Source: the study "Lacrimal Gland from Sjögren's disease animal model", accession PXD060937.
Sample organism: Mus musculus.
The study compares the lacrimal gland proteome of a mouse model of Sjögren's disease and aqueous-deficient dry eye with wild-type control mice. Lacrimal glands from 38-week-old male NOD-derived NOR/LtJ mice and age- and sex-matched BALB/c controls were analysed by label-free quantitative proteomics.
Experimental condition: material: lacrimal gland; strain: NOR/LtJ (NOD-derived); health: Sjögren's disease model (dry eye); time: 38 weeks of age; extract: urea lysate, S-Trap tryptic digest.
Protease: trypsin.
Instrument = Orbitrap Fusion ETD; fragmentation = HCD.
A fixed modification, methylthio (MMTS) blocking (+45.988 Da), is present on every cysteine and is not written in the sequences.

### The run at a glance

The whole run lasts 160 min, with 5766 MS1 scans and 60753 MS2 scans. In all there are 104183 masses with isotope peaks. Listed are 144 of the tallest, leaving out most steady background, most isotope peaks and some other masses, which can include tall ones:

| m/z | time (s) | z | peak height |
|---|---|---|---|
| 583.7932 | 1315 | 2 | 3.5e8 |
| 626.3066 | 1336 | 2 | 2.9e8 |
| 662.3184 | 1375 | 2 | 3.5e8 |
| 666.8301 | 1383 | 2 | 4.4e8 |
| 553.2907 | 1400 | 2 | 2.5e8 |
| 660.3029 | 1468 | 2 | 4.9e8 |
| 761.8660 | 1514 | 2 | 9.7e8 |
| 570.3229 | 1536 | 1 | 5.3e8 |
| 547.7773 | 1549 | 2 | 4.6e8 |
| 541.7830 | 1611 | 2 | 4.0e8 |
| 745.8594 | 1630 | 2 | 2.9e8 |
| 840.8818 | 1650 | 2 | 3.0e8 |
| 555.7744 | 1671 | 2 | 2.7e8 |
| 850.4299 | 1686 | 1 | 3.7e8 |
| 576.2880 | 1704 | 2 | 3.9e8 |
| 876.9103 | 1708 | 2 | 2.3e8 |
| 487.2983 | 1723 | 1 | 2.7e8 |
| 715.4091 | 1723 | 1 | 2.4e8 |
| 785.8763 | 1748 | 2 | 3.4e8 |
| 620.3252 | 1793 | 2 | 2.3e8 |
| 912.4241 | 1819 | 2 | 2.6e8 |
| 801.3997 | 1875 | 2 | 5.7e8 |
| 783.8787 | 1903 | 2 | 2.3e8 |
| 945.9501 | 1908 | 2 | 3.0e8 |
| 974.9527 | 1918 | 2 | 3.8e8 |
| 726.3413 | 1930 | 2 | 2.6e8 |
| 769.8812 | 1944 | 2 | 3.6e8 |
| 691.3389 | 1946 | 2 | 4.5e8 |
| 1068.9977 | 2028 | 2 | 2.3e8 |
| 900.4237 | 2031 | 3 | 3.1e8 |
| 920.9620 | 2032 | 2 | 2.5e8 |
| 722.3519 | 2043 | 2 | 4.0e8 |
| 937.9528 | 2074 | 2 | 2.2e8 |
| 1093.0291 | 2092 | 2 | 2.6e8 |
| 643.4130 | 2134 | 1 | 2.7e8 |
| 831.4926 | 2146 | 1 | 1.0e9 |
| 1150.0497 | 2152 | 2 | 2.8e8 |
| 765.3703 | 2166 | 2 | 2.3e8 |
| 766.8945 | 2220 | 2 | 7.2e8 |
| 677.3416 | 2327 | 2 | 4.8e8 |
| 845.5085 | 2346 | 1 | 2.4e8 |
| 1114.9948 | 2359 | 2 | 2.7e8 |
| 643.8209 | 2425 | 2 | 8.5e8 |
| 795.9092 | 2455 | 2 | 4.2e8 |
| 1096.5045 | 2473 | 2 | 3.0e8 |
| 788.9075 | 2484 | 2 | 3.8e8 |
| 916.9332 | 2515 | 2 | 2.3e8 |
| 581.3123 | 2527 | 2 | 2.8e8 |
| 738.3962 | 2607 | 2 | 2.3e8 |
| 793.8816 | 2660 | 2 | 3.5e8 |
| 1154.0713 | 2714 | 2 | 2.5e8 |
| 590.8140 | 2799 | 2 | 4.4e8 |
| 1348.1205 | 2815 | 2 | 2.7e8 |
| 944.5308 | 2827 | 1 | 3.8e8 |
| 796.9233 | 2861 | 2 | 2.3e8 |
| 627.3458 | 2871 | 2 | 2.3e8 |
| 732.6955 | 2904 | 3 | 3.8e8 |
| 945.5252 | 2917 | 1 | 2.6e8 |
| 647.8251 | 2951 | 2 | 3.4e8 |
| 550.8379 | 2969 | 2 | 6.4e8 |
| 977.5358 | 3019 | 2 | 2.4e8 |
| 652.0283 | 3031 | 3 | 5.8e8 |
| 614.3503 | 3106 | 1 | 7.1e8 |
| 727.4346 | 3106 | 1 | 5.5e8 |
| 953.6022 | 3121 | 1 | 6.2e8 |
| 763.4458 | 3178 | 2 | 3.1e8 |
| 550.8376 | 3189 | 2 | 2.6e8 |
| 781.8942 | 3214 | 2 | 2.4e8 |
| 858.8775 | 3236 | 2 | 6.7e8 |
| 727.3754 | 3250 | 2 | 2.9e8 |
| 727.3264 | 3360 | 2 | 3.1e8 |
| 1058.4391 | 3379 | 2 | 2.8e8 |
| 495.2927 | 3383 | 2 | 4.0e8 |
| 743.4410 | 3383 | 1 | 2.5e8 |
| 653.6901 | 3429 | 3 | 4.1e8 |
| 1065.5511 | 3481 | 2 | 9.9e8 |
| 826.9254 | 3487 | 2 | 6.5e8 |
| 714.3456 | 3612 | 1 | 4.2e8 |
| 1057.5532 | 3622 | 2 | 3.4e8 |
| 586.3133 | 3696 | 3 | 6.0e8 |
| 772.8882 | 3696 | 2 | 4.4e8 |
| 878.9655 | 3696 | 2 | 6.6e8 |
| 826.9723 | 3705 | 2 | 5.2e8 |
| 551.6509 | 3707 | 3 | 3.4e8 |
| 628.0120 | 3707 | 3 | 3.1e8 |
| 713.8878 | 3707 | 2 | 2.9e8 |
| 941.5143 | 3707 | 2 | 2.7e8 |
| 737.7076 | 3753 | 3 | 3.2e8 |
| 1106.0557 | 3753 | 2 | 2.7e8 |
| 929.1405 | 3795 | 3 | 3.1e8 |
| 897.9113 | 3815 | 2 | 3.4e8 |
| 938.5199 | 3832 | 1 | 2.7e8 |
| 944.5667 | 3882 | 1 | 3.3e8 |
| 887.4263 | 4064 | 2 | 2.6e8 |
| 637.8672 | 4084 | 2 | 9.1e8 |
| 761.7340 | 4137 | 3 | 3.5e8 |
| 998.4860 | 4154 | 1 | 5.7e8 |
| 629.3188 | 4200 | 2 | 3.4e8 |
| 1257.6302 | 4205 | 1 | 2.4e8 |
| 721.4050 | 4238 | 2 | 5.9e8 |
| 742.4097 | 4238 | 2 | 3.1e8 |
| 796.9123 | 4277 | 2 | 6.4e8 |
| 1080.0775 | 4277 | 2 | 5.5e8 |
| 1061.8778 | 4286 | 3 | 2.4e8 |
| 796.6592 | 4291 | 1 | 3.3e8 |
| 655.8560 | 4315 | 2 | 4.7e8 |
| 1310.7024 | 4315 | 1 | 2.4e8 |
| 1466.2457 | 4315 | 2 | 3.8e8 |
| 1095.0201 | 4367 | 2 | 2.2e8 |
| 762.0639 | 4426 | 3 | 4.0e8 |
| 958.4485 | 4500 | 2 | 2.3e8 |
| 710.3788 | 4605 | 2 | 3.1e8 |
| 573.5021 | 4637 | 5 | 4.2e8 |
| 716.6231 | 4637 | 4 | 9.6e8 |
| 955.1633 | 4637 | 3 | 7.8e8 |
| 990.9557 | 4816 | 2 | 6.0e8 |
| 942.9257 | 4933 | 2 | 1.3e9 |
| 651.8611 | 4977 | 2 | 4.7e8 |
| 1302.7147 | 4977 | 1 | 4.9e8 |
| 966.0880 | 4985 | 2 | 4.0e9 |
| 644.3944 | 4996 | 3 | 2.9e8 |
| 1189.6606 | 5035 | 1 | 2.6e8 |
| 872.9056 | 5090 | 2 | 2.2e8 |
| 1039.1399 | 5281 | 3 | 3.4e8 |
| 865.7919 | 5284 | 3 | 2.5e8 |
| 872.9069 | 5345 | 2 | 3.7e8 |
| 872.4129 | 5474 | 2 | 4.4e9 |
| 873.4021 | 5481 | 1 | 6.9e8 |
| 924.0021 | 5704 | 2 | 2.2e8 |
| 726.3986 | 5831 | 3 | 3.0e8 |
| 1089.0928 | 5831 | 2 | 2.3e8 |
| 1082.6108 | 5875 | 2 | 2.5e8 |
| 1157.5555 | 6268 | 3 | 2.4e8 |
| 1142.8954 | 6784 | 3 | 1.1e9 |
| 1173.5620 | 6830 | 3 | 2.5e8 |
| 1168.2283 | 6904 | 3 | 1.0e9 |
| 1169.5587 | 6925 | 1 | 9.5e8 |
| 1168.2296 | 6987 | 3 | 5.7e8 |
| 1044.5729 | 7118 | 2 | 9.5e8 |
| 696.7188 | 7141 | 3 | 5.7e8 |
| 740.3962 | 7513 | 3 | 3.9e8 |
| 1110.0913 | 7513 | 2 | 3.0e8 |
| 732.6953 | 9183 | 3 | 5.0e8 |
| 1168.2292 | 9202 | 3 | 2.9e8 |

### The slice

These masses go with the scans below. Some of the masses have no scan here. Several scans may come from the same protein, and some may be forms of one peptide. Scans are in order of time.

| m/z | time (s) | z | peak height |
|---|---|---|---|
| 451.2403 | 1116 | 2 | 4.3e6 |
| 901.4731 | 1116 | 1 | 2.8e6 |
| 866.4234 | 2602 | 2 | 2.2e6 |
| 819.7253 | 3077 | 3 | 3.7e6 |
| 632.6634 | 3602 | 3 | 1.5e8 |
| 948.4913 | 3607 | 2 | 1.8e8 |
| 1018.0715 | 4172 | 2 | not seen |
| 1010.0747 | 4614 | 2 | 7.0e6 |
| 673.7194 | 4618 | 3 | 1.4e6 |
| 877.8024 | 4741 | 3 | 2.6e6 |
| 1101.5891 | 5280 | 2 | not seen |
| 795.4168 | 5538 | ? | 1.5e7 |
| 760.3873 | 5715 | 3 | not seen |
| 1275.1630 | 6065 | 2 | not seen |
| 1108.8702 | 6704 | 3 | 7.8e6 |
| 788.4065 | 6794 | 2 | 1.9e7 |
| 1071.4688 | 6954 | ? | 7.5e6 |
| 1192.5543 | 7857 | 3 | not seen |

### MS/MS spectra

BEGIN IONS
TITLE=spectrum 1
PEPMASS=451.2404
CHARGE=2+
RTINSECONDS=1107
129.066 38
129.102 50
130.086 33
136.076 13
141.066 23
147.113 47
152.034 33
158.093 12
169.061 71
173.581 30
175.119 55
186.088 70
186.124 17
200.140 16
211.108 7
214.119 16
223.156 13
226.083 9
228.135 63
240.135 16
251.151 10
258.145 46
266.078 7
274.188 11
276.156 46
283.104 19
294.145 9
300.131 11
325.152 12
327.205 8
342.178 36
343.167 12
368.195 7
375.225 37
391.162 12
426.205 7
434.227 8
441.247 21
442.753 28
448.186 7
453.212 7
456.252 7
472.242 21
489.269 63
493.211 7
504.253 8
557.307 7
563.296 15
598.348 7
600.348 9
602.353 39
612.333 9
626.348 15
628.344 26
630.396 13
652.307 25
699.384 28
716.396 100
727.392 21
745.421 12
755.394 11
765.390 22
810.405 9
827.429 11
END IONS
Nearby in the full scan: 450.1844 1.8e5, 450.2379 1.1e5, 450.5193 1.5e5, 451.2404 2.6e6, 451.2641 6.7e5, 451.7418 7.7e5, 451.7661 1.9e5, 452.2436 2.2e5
First choice: GQNLNVEK (very high)
Peak assignments:
ion	m/z
y1-H2O	129.102
y1-NH3	130.086
y1	147.113
a2	158.093
b2-NH3	169.061
b2	186.088
NV-CO internal	186.124
NL-CO internal	200.140
NV internal	214.119
NL internal	228.135
y2-H2O	258.145
y2	276.156
b3-NH3	283.104
b3	300.131
LNV internal	327.205
NLN internal	342.178
y3	375.225
NLNV internal	441.247
y4-NH3	472.242
y4	489.269
y5	602.353
y6	716.396
y7-NH3	827.429
Likely also present: RDAITAVR (2+, m/z 451.26): y1 175.119, y2 274.188, b5 557.307, b6 628.344, y6 630.396, y7 745.421

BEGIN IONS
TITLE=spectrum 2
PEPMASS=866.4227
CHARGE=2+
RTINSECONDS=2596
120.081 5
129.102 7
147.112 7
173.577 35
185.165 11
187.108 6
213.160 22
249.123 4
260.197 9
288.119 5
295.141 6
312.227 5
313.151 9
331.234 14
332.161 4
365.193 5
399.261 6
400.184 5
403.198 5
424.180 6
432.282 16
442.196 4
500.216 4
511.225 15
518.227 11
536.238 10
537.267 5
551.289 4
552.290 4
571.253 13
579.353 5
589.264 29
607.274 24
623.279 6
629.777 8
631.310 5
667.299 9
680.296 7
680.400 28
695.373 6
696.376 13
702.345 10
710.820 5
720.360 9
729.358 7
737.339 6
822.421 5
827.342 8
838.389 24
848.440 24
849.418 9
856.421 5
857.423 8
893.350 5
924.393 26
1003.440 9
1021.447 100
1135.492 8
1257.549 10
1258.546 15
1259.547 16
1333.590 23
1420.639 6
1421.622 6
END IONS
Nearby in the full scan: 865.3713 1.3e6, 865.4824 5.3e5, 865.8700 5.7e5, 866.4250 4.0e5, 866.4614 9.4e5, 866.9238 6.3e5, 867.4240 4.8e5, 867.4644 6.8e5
First choice: VLVSPTNPPGATSSCQK (very high)
Peak assignments:
ion	m/z
y1-H2O	129.102
y1	147.112
a2	185.165
b2	213.160
PTN-H2O internal	295.141
b3	312.227
PTN internal	313.151
b4	399.261
SPTN internal	400.184
y10++	511.225
b6-H2O	579.353
y13++	667.299
y14++	710.820
y8	827.342
parent-H2O++	857.423
y9	924.393
y10-H2O	1003.440
y10	1021.447
y11	1135.492
y13	1333.590
y14	1420.639

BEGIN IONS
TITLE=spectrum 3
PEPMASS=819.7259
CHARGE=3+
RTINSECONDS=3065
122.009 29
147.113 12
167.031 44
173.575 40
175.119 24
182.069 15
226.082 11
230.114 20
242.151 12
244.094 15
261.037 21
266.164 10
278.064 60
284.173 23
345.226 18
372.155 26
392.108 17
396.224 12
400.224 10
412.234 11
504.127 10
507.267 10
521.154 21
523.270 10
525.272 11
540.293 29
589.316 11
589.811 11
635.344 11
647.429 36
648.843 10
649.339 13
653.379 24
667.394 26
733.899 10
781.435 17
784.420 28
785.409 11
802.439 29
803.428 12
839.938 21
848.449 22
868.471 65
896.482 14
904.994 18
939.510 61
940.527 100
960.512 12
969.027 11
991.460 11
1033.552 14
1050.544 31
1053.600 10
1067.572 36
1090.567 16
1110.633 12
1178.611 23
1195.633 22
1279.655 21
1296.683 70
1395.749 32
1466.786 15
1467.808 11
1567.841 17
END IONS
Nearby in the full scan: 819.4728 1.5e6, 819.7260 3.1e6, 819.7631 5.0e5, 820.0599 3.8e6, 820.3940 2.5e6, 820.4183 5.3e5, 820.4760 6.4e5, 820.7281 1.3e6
First choice: CQNEQLQTAVTQQASQIQQHK (very high)
Peak assignments:
ion	m/z
a1	122.009
y1	147.113
NE-H2O internal	226.082
QT internal	230.114
QL internal	242.151
NE internal	244.094
b2-NH3	261.037
y2-H2O	266.164
b2	278.064
y2	284.173
QNE internal	372.155
b3	392.108
QTAV internal	400.224
y3	412.234
b4-NH3	504.127
b4	521.154
y4-NH3	523.270
y4	540.293
y10-H2O++	589.316
y10-NH3++	589.811
y11++	648.843
y11++ 13C	649.339
y5	653.379
y13++	733.899
y6	781.435
y14++	784.420
y15-NH3++	839.938
y15++	848.449
y7	868.471
y16-NH3++	896.482
y16++	904.994
y8	939.510
y17-NH3++	960.512
y17++	969.027
y18++	1033.552
y9-NH3	1050.544
y9	1067.572
y19++	1090.567
y10-NH3	1178.611
y10	1195.633
y11-NH3	1279.655
y11	1296.683
y12	1395.749
y13	1466.786
y14	1567.841

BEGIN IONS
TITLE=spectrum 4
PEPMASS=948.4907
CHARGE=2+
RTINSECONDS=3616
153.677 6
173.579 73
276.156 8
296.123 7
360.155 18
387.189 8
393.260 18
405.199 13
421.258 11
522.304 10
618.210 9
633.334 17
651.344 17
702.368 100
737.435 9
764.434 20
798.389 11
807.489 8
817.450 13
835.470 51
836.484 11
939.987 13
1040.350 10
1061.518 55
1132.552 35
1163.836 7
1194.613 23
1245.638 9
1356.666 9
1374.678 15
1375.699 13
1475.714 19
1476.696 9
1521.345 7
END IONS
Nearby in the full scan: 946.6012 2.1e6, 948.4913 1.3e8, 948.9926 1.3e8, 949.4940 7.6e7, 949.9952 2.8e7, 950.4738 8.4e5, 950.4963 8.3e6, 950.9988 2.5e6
First choice: IGLHTELAPFDPTVEEK (very high)
Peak assignments:
ion	m/z
y2	276.156
PFD internal	360.155
y3-H2O	387.189
a4	393.260
y3	405.199
b4	421.258
b5	522.304
b6-H2O	633.334
b6	651.344
y6	702.368
b7	764.434
y14-NH3++	798.389
b8-H2O	817.450
b8	835.470
parent-NH3++	939.987
y9	1061.518
y10	1132.552
b11	1194.613
y11	1245.638
y12-H2O	1356.666
y12	1374.678
y13	1475.714

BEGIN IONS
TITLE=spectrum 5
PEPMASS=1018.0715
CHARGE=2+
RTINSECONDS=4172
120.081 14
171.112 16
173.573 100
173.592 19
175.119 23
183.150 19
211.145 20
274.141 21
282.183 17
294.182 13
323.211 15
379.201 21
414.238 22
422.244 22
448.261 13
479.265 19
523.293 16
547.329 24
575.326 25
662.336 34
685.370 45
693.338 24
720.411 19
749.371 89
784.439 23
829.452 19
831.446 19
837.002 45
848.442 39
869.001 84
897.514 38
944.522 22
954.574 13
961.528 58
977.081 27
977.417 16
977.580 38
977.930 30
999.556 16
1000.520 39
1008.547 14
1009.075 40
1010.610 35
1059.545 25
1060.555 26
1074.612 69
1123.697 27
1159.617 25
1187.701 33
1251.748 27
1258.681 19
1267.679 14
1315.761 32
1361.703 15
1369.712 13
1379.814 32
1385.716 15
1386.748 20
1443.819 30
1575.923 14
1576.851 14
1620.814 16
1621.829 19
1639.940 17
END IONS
First choice: QLGPPVQQIILVSPM[Oxidation]GVSR (very high)
Peak assignments:
ion	m/z
y1	175.119
b4-NH3	379.201
PPVQ internal	422.244
b6-NH3	575.326
y6	662.336
y7-CH4SO	685.370
b7	720.411
y7	749.371
y8-CH4SO	784.439
b8-NH3	831.446
y16-CH4SO++	837.002
y8	848.442
y16++	869.001
y17++	897.514
b9-NH3	944.522
y9	961.528
parent-H2O++	1009.075
y10-CH4SO	1010.610
y10	1074.612
y11-CH4SO	1123.697
y11	1187.701
y12	1315.761
y13-CH4SO	1379.814
y13	1443.819
y15	1639.940

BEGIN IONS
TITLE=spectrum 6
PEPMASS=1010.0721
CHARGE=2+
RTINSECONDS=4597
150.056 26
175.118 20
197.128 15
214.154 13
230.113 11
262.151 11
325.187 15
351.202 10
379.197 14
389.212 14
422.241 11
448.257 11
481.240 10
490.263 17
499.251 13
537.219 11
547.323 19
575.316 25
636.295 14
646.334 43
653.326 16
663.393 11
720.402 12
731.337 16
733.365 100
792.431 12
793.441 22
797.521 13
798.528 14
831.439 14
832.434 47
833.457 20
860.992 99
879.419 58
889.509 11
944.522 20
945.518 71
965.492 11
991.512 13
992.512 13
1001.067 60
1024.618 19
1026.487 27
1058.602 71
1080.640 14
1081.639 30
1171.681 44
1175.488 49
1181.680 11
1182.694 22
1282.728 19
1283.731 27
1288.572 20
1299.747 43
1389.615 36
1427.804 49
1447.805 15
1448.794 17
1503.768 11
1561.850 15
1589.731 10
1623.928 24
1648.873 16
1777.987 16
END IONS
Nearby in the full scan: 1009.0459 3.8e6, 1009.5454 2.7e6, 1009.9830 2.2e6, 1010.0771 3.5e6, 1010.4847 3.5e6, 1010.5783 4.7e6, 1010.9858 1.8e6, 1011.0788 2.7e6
Relative to scan 5, the neutral mass is about 16.00 Da lighter. Recurring here: scan 5's b7 and y1. Moved by the same mass: scan 5's y6 to 646.334, y7 to 733.365, y8 to 832.434, y9 to 945.518, y10 to 1058.602.
First choice: QLGPPVQQIILVSPMGVSR (very high)
Peak assignments:
ion	m/z
y1	175.118
PV internal	197.128
a2	214.154
y2	262.151
PVQ internal	325.187
GPPV internal	351.202
b4-NH3	379.197
PPVQ internal	422.241
b6-NH3	575.316
y6	646.334
b7	720.402
y7	733.365
b8-NH3	831.439
y8	832.434
y16++	860.992
y17++	889.509
b9-NH3	944.522
y9	945.518
parent-H2O++	1001.067
y10	1058.602
y11	1171.681
y12-NH3	1282.728
y12-NH3 13C	1283.731
y12	1299.747
y13	1427.804
y15	1623.928
y17	1777.987
Likely also present: ITQSSLTICFPEYTGANK (2+, m/z 1009.98): y4 389.212, y5 490.263, y6 653.326, y8 879.419, y9 1026.487, y10 1175.488, y11 1288.572, y12 1389.615, y14 1589.731

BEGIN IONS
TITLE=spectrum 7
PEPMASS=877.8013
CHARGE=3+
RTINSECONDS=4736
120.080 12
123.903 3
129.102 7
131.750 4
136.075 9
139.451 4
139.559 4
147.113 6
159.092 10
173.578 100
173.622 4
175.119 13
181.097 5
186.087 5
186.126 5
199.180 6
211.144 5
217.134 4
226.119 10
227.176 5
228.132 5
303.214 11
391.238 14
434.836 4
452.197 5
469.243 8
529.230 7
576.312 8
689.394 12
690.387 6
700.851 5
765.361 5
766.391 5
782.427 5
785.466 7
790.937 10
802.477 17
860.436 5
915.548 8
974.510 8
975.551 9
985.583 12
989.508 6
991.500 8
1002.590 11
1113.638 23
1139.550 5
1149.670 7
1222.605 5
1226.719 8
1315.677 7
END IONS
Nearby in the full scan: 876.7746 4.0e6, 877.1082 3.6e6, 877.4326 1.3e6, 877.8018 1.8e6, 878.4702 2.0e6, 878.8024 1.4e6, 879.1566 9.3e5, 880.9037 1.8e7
First choice: GQNLNVEKINGEWFSILLASDKR (high)
Peak assignments:
ion	m/z
imm. F	120.080
imm. W	159.092
y1	175.119
b2	186.087
y2	303.214
y5	576.312
y6	689.394
y7	802.477
y9	1002.590
y10	1149.670

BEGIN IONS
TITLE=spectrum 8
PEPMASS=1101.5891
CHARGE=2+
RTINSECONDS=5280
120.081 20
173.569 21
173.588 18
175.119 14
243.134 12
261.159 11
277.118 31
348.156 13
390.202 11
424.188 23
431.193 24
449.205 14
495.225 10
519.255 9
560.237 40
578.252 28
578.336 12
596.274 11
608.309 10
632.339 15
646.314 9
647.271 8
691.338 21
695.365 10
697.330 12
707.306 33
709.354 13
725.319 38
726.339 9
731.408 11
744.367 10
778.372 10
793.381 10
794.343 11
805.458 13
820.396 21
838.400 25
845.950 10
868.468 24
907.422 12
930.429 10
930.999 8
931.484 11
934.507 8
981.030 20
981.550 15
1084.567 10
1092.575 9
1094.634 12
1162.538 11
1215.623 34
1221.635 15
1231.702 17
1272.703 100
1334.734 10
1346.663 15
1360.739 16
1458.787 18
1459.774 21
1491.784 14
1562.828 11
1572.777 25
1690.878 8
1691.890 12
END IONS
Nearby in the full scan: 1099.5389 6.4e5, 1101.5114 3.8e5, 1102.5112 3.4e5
First choice: LEVGIQAMEHLIHVLQTDR (very high)
Peak assignments:
ion	m/z
y1	175.119
b2	243.134
y4	519.255
y5	632.339
y6	731.408
y14++	845.950
y7	868.468
y16++	930.999
y8	981.550
parent-H2O++	1092.575
y9	1094.634
b11	1221.635
y10	1231.702
b12	1334.734
y11	1360.739
y12	1491.784
y13	1562.828
y14	1690.878
y14 13C	1691.890
Likely also present: VNESSLNWPQLENIGNFIK (2+, m/z 1101.56): y5 578.336, y7 805.458, y8 934.507, y11 1272.703, y12 1458.787

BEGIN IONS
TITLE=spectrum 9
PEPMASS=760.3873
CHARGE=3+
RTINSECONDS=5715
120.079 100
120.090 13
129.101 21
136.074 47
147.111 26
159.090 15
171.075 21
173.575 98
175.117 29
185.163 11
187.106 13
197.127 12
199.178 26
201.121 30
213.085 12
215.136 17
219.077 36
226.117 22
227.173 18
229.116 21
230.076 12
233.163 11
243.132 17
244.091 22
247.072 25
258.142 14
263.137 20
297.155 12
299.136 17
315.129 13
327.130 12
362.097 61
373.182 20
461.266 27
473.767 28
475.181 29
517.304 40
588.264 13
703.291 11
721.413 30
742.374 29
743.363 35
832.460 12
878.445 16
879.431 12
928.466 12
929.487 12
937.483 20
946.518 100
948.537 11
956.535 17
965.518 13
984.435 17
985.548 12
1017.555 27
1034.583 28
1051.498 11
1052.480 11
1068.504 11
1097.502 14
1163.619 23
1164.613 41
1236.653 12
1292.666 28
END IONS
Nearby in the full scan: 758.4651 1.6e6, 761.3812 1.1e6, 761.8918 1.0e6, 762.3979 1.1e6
First choice: no reliable match

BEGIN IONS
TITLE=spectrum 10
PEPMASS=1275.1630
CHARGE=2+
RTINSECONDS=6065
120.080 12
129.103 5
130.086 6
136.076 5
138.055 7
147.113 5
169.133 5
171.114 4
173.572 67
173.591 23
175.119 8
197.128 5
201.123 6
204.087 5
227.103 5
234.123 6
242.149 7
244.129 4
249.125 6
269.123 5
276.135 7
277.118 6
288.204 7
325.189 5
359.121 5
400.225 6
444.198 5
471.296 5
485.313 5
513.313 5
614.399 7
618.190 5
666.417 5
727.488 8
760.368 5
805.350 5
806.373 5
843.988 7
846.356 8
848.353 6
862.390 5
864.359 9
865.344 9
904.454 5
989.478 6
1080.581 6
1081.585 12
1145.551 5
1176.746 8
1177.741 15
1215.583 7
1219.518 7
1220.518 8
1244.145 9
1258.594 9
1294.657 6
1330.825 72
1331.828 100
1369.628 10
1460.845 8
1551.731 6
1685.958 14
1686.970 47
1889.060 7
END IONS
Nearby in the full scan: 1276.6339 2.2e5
First choice: LAGTGLCSDPEEPGPPAAIIVNLLR (high)
Peak assignments:
ion	m/z
y1	175.119
b3	242.149
y2	288.204
b4-H2O	325.189
b5	400.225
b6	513.313
y5	614.399
y6	727.488
b9-H2O	846.356
b9	864.359
y11	1176.746
b12	1219.518
b12 13C	1220.518
y13	1330.825
y13 13C	1331.828
y16	1685.958

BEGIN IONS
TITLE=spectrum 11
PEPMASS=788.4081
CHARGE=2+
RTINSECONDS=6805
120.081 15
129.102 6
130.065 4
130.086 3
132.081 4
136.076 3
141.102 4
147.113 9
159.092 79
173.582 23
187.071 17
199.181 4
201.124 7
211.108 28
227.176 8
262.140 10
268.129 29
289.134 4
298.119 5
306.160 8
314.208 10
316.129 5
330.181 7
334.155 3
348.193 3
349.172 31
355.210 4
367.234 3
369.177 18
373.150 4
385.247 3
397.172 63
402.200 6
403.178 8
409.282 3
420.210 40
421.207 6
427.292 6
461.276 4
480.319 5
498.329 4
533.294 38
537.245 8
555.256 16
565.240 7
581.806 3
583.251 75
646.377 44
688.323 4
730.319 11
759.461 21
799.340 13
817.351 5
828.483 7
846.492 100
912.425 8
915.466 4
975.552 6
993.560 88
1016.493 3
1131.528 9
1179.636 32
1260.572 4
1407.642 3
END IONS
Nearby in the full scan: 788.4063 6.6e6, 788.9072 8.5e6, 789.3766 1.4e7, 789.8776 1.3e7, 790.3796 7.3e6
First choice: IN[Ammonia-loss]GEWFSILLASDK (moderate)
Peak assignments:
ion	m/z
imm. F	120.081
y1-H2O	129.102
y1-NH3	130.086
y1	147.113
imm. W	159.092
GE internal	187.071
IL-CO internal	199.181
SI internal	201.124
b2	211.108
IL internal	227.176
y2	262.140
b3	268.129
EW-H2O internal	298.119
WF-CO internal	306.160
SIL internal	314.208
EW internal	316.129
FSI-H2O internal	330.181
WF internal	334.155
FSI internal	348.193
y3	349.172
a4	369.177
GEW internal	373.150
LLAS internal	385.247
b4	397.172
y4-H2O	402.200
y4-NH3	403.178
y4	420.210
SILL internal	427.292
FSIL internal	461.276
y5	533.294
a5	555.256
b5-H2O	565.240
y10-NH3++	581.806
b5	583.251
y6	646.377
b6	730.319
y7	759.461
b7-H2O	799.340
b7	817.351
y8-H2O	828.483
y8	846.492
b8-H2O	912.425
y9-H2O	975.552
y9	993.560
y10	1179.636

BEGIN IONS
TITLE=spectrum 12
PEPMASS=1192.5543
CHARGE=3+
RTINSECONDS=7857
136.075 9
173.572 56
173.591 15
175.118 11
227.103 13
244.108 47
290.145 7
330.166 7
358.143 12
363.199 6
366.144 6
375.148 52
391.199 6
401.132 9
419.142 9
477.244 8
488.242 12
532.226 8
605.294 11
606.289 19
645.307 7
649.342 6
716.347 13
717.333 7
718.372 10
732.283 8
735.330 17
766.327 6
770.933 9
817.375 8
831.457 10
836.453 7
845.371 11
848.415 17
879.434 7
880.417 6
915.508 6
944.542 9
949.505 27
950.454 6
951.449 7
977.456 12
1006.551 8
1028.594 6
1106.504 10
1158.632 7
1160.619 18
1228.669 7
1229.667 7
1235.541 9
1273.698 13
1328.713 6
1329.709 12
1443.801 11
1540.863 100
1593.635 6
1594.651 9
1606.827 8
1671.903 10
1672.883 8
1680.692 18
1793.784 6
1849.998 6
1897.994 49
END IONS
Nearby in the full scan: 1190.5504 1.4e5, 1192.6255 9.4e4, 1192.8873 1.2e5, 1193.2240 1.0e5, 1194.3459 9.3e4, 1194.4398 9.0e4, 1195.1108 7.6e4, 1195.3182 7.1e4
First choice: SDSEIIAYALDTLYNIISNDEEEELEENSTR (very high)
Peak assignments:
ion	m/z
imm. Y	136.075
y3-NH3++	173.591
y1	175.118
SEI internal	330.166
y3	363.199
LYN internal	391.199
b4-H2O	401.132
b4	419.142
y4	477.244
b5	532.226
y5	606.289
b6	645.307
b7	716.347
y6	735.330
y7	848.415
b9	950.454
b9 13C	951.449
y8	977.456
y9	1106.504
y10	1235.541
y13	1593.635
y13 13C	1594.651
y14	1680.692
y15	1793.784

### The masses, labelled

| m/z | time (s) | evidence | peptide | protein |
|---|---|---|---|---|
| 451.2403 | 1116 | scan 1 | GQNLNVEK | Mup4 (or a close relative) |
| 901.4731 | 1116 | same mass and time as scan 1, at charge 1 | GQNLNVEK | Mup4 (or a close relative) |
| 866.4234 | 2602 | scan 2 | VLVSPTNPPGATSSCQK | Uso1 |
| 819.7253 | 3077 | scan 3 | CQNEQLQTAVTQQASQIQQHK | Uso1 |
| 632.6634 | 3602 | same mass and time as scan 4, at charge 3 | IGLHTELAPFDPTVEEK | Scgb2b2 |
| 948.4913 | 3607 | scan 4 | IGLHTELAPFDPTVEEK | Scgb2b2 |
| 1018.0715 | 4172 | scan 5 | QLGPPVQQIILVSPM[Oxidation]GVSR | Uso1 |
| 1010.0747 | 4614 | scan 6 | QLGPPVQQIILVSPMGVSR | Uso1 |
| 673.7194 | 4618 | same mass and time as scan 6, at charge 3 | QLGPPVQQIILVSPMGVSR | Uso1 |
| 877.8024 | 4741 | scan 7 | GQNLNVEKINGEWFSILLASDKR | Mup4 |
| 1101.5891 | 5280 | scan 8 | LEVGIQAMEHLIHVLQTDR | Uso1 |
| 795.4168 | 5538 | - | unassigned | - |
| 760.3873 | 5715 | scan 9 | unassigned | - |
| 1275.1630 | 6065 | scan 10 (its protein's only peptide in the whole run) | LAGTGLCSDPEEPGPPAAIIVNLLR | Nlrx1 (rests on one peptide) |
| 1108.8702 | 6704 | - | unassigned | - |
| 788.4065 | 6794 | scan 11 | IN[Ammonia-loss]GEWFSILLASDK (uncertain) | Mup4, if the peptide is right |
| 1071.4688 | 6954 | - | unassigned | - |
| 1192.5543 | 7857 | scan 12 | SDSEIIAYALDTLYNIISNDEEEELEENSTR | Uso1 |

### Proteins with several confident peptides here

- Scans 1 and 7: 2 peptides of Major urinary protein 4 (Mup4, P11590). These scans cover residues 23-45 of its 178 residues. 1 of the peptides could also come from a close relative. Scan 11 may belong here too.
- Scans 2, 3, 5, 6, 8 and 12: 5 peptides of General vesicular transport factor p115 (Uso1, Q9Z1Z0). These scans cover residues 55-104, 152-170, 289-305 and 678-698 of its 959 residues.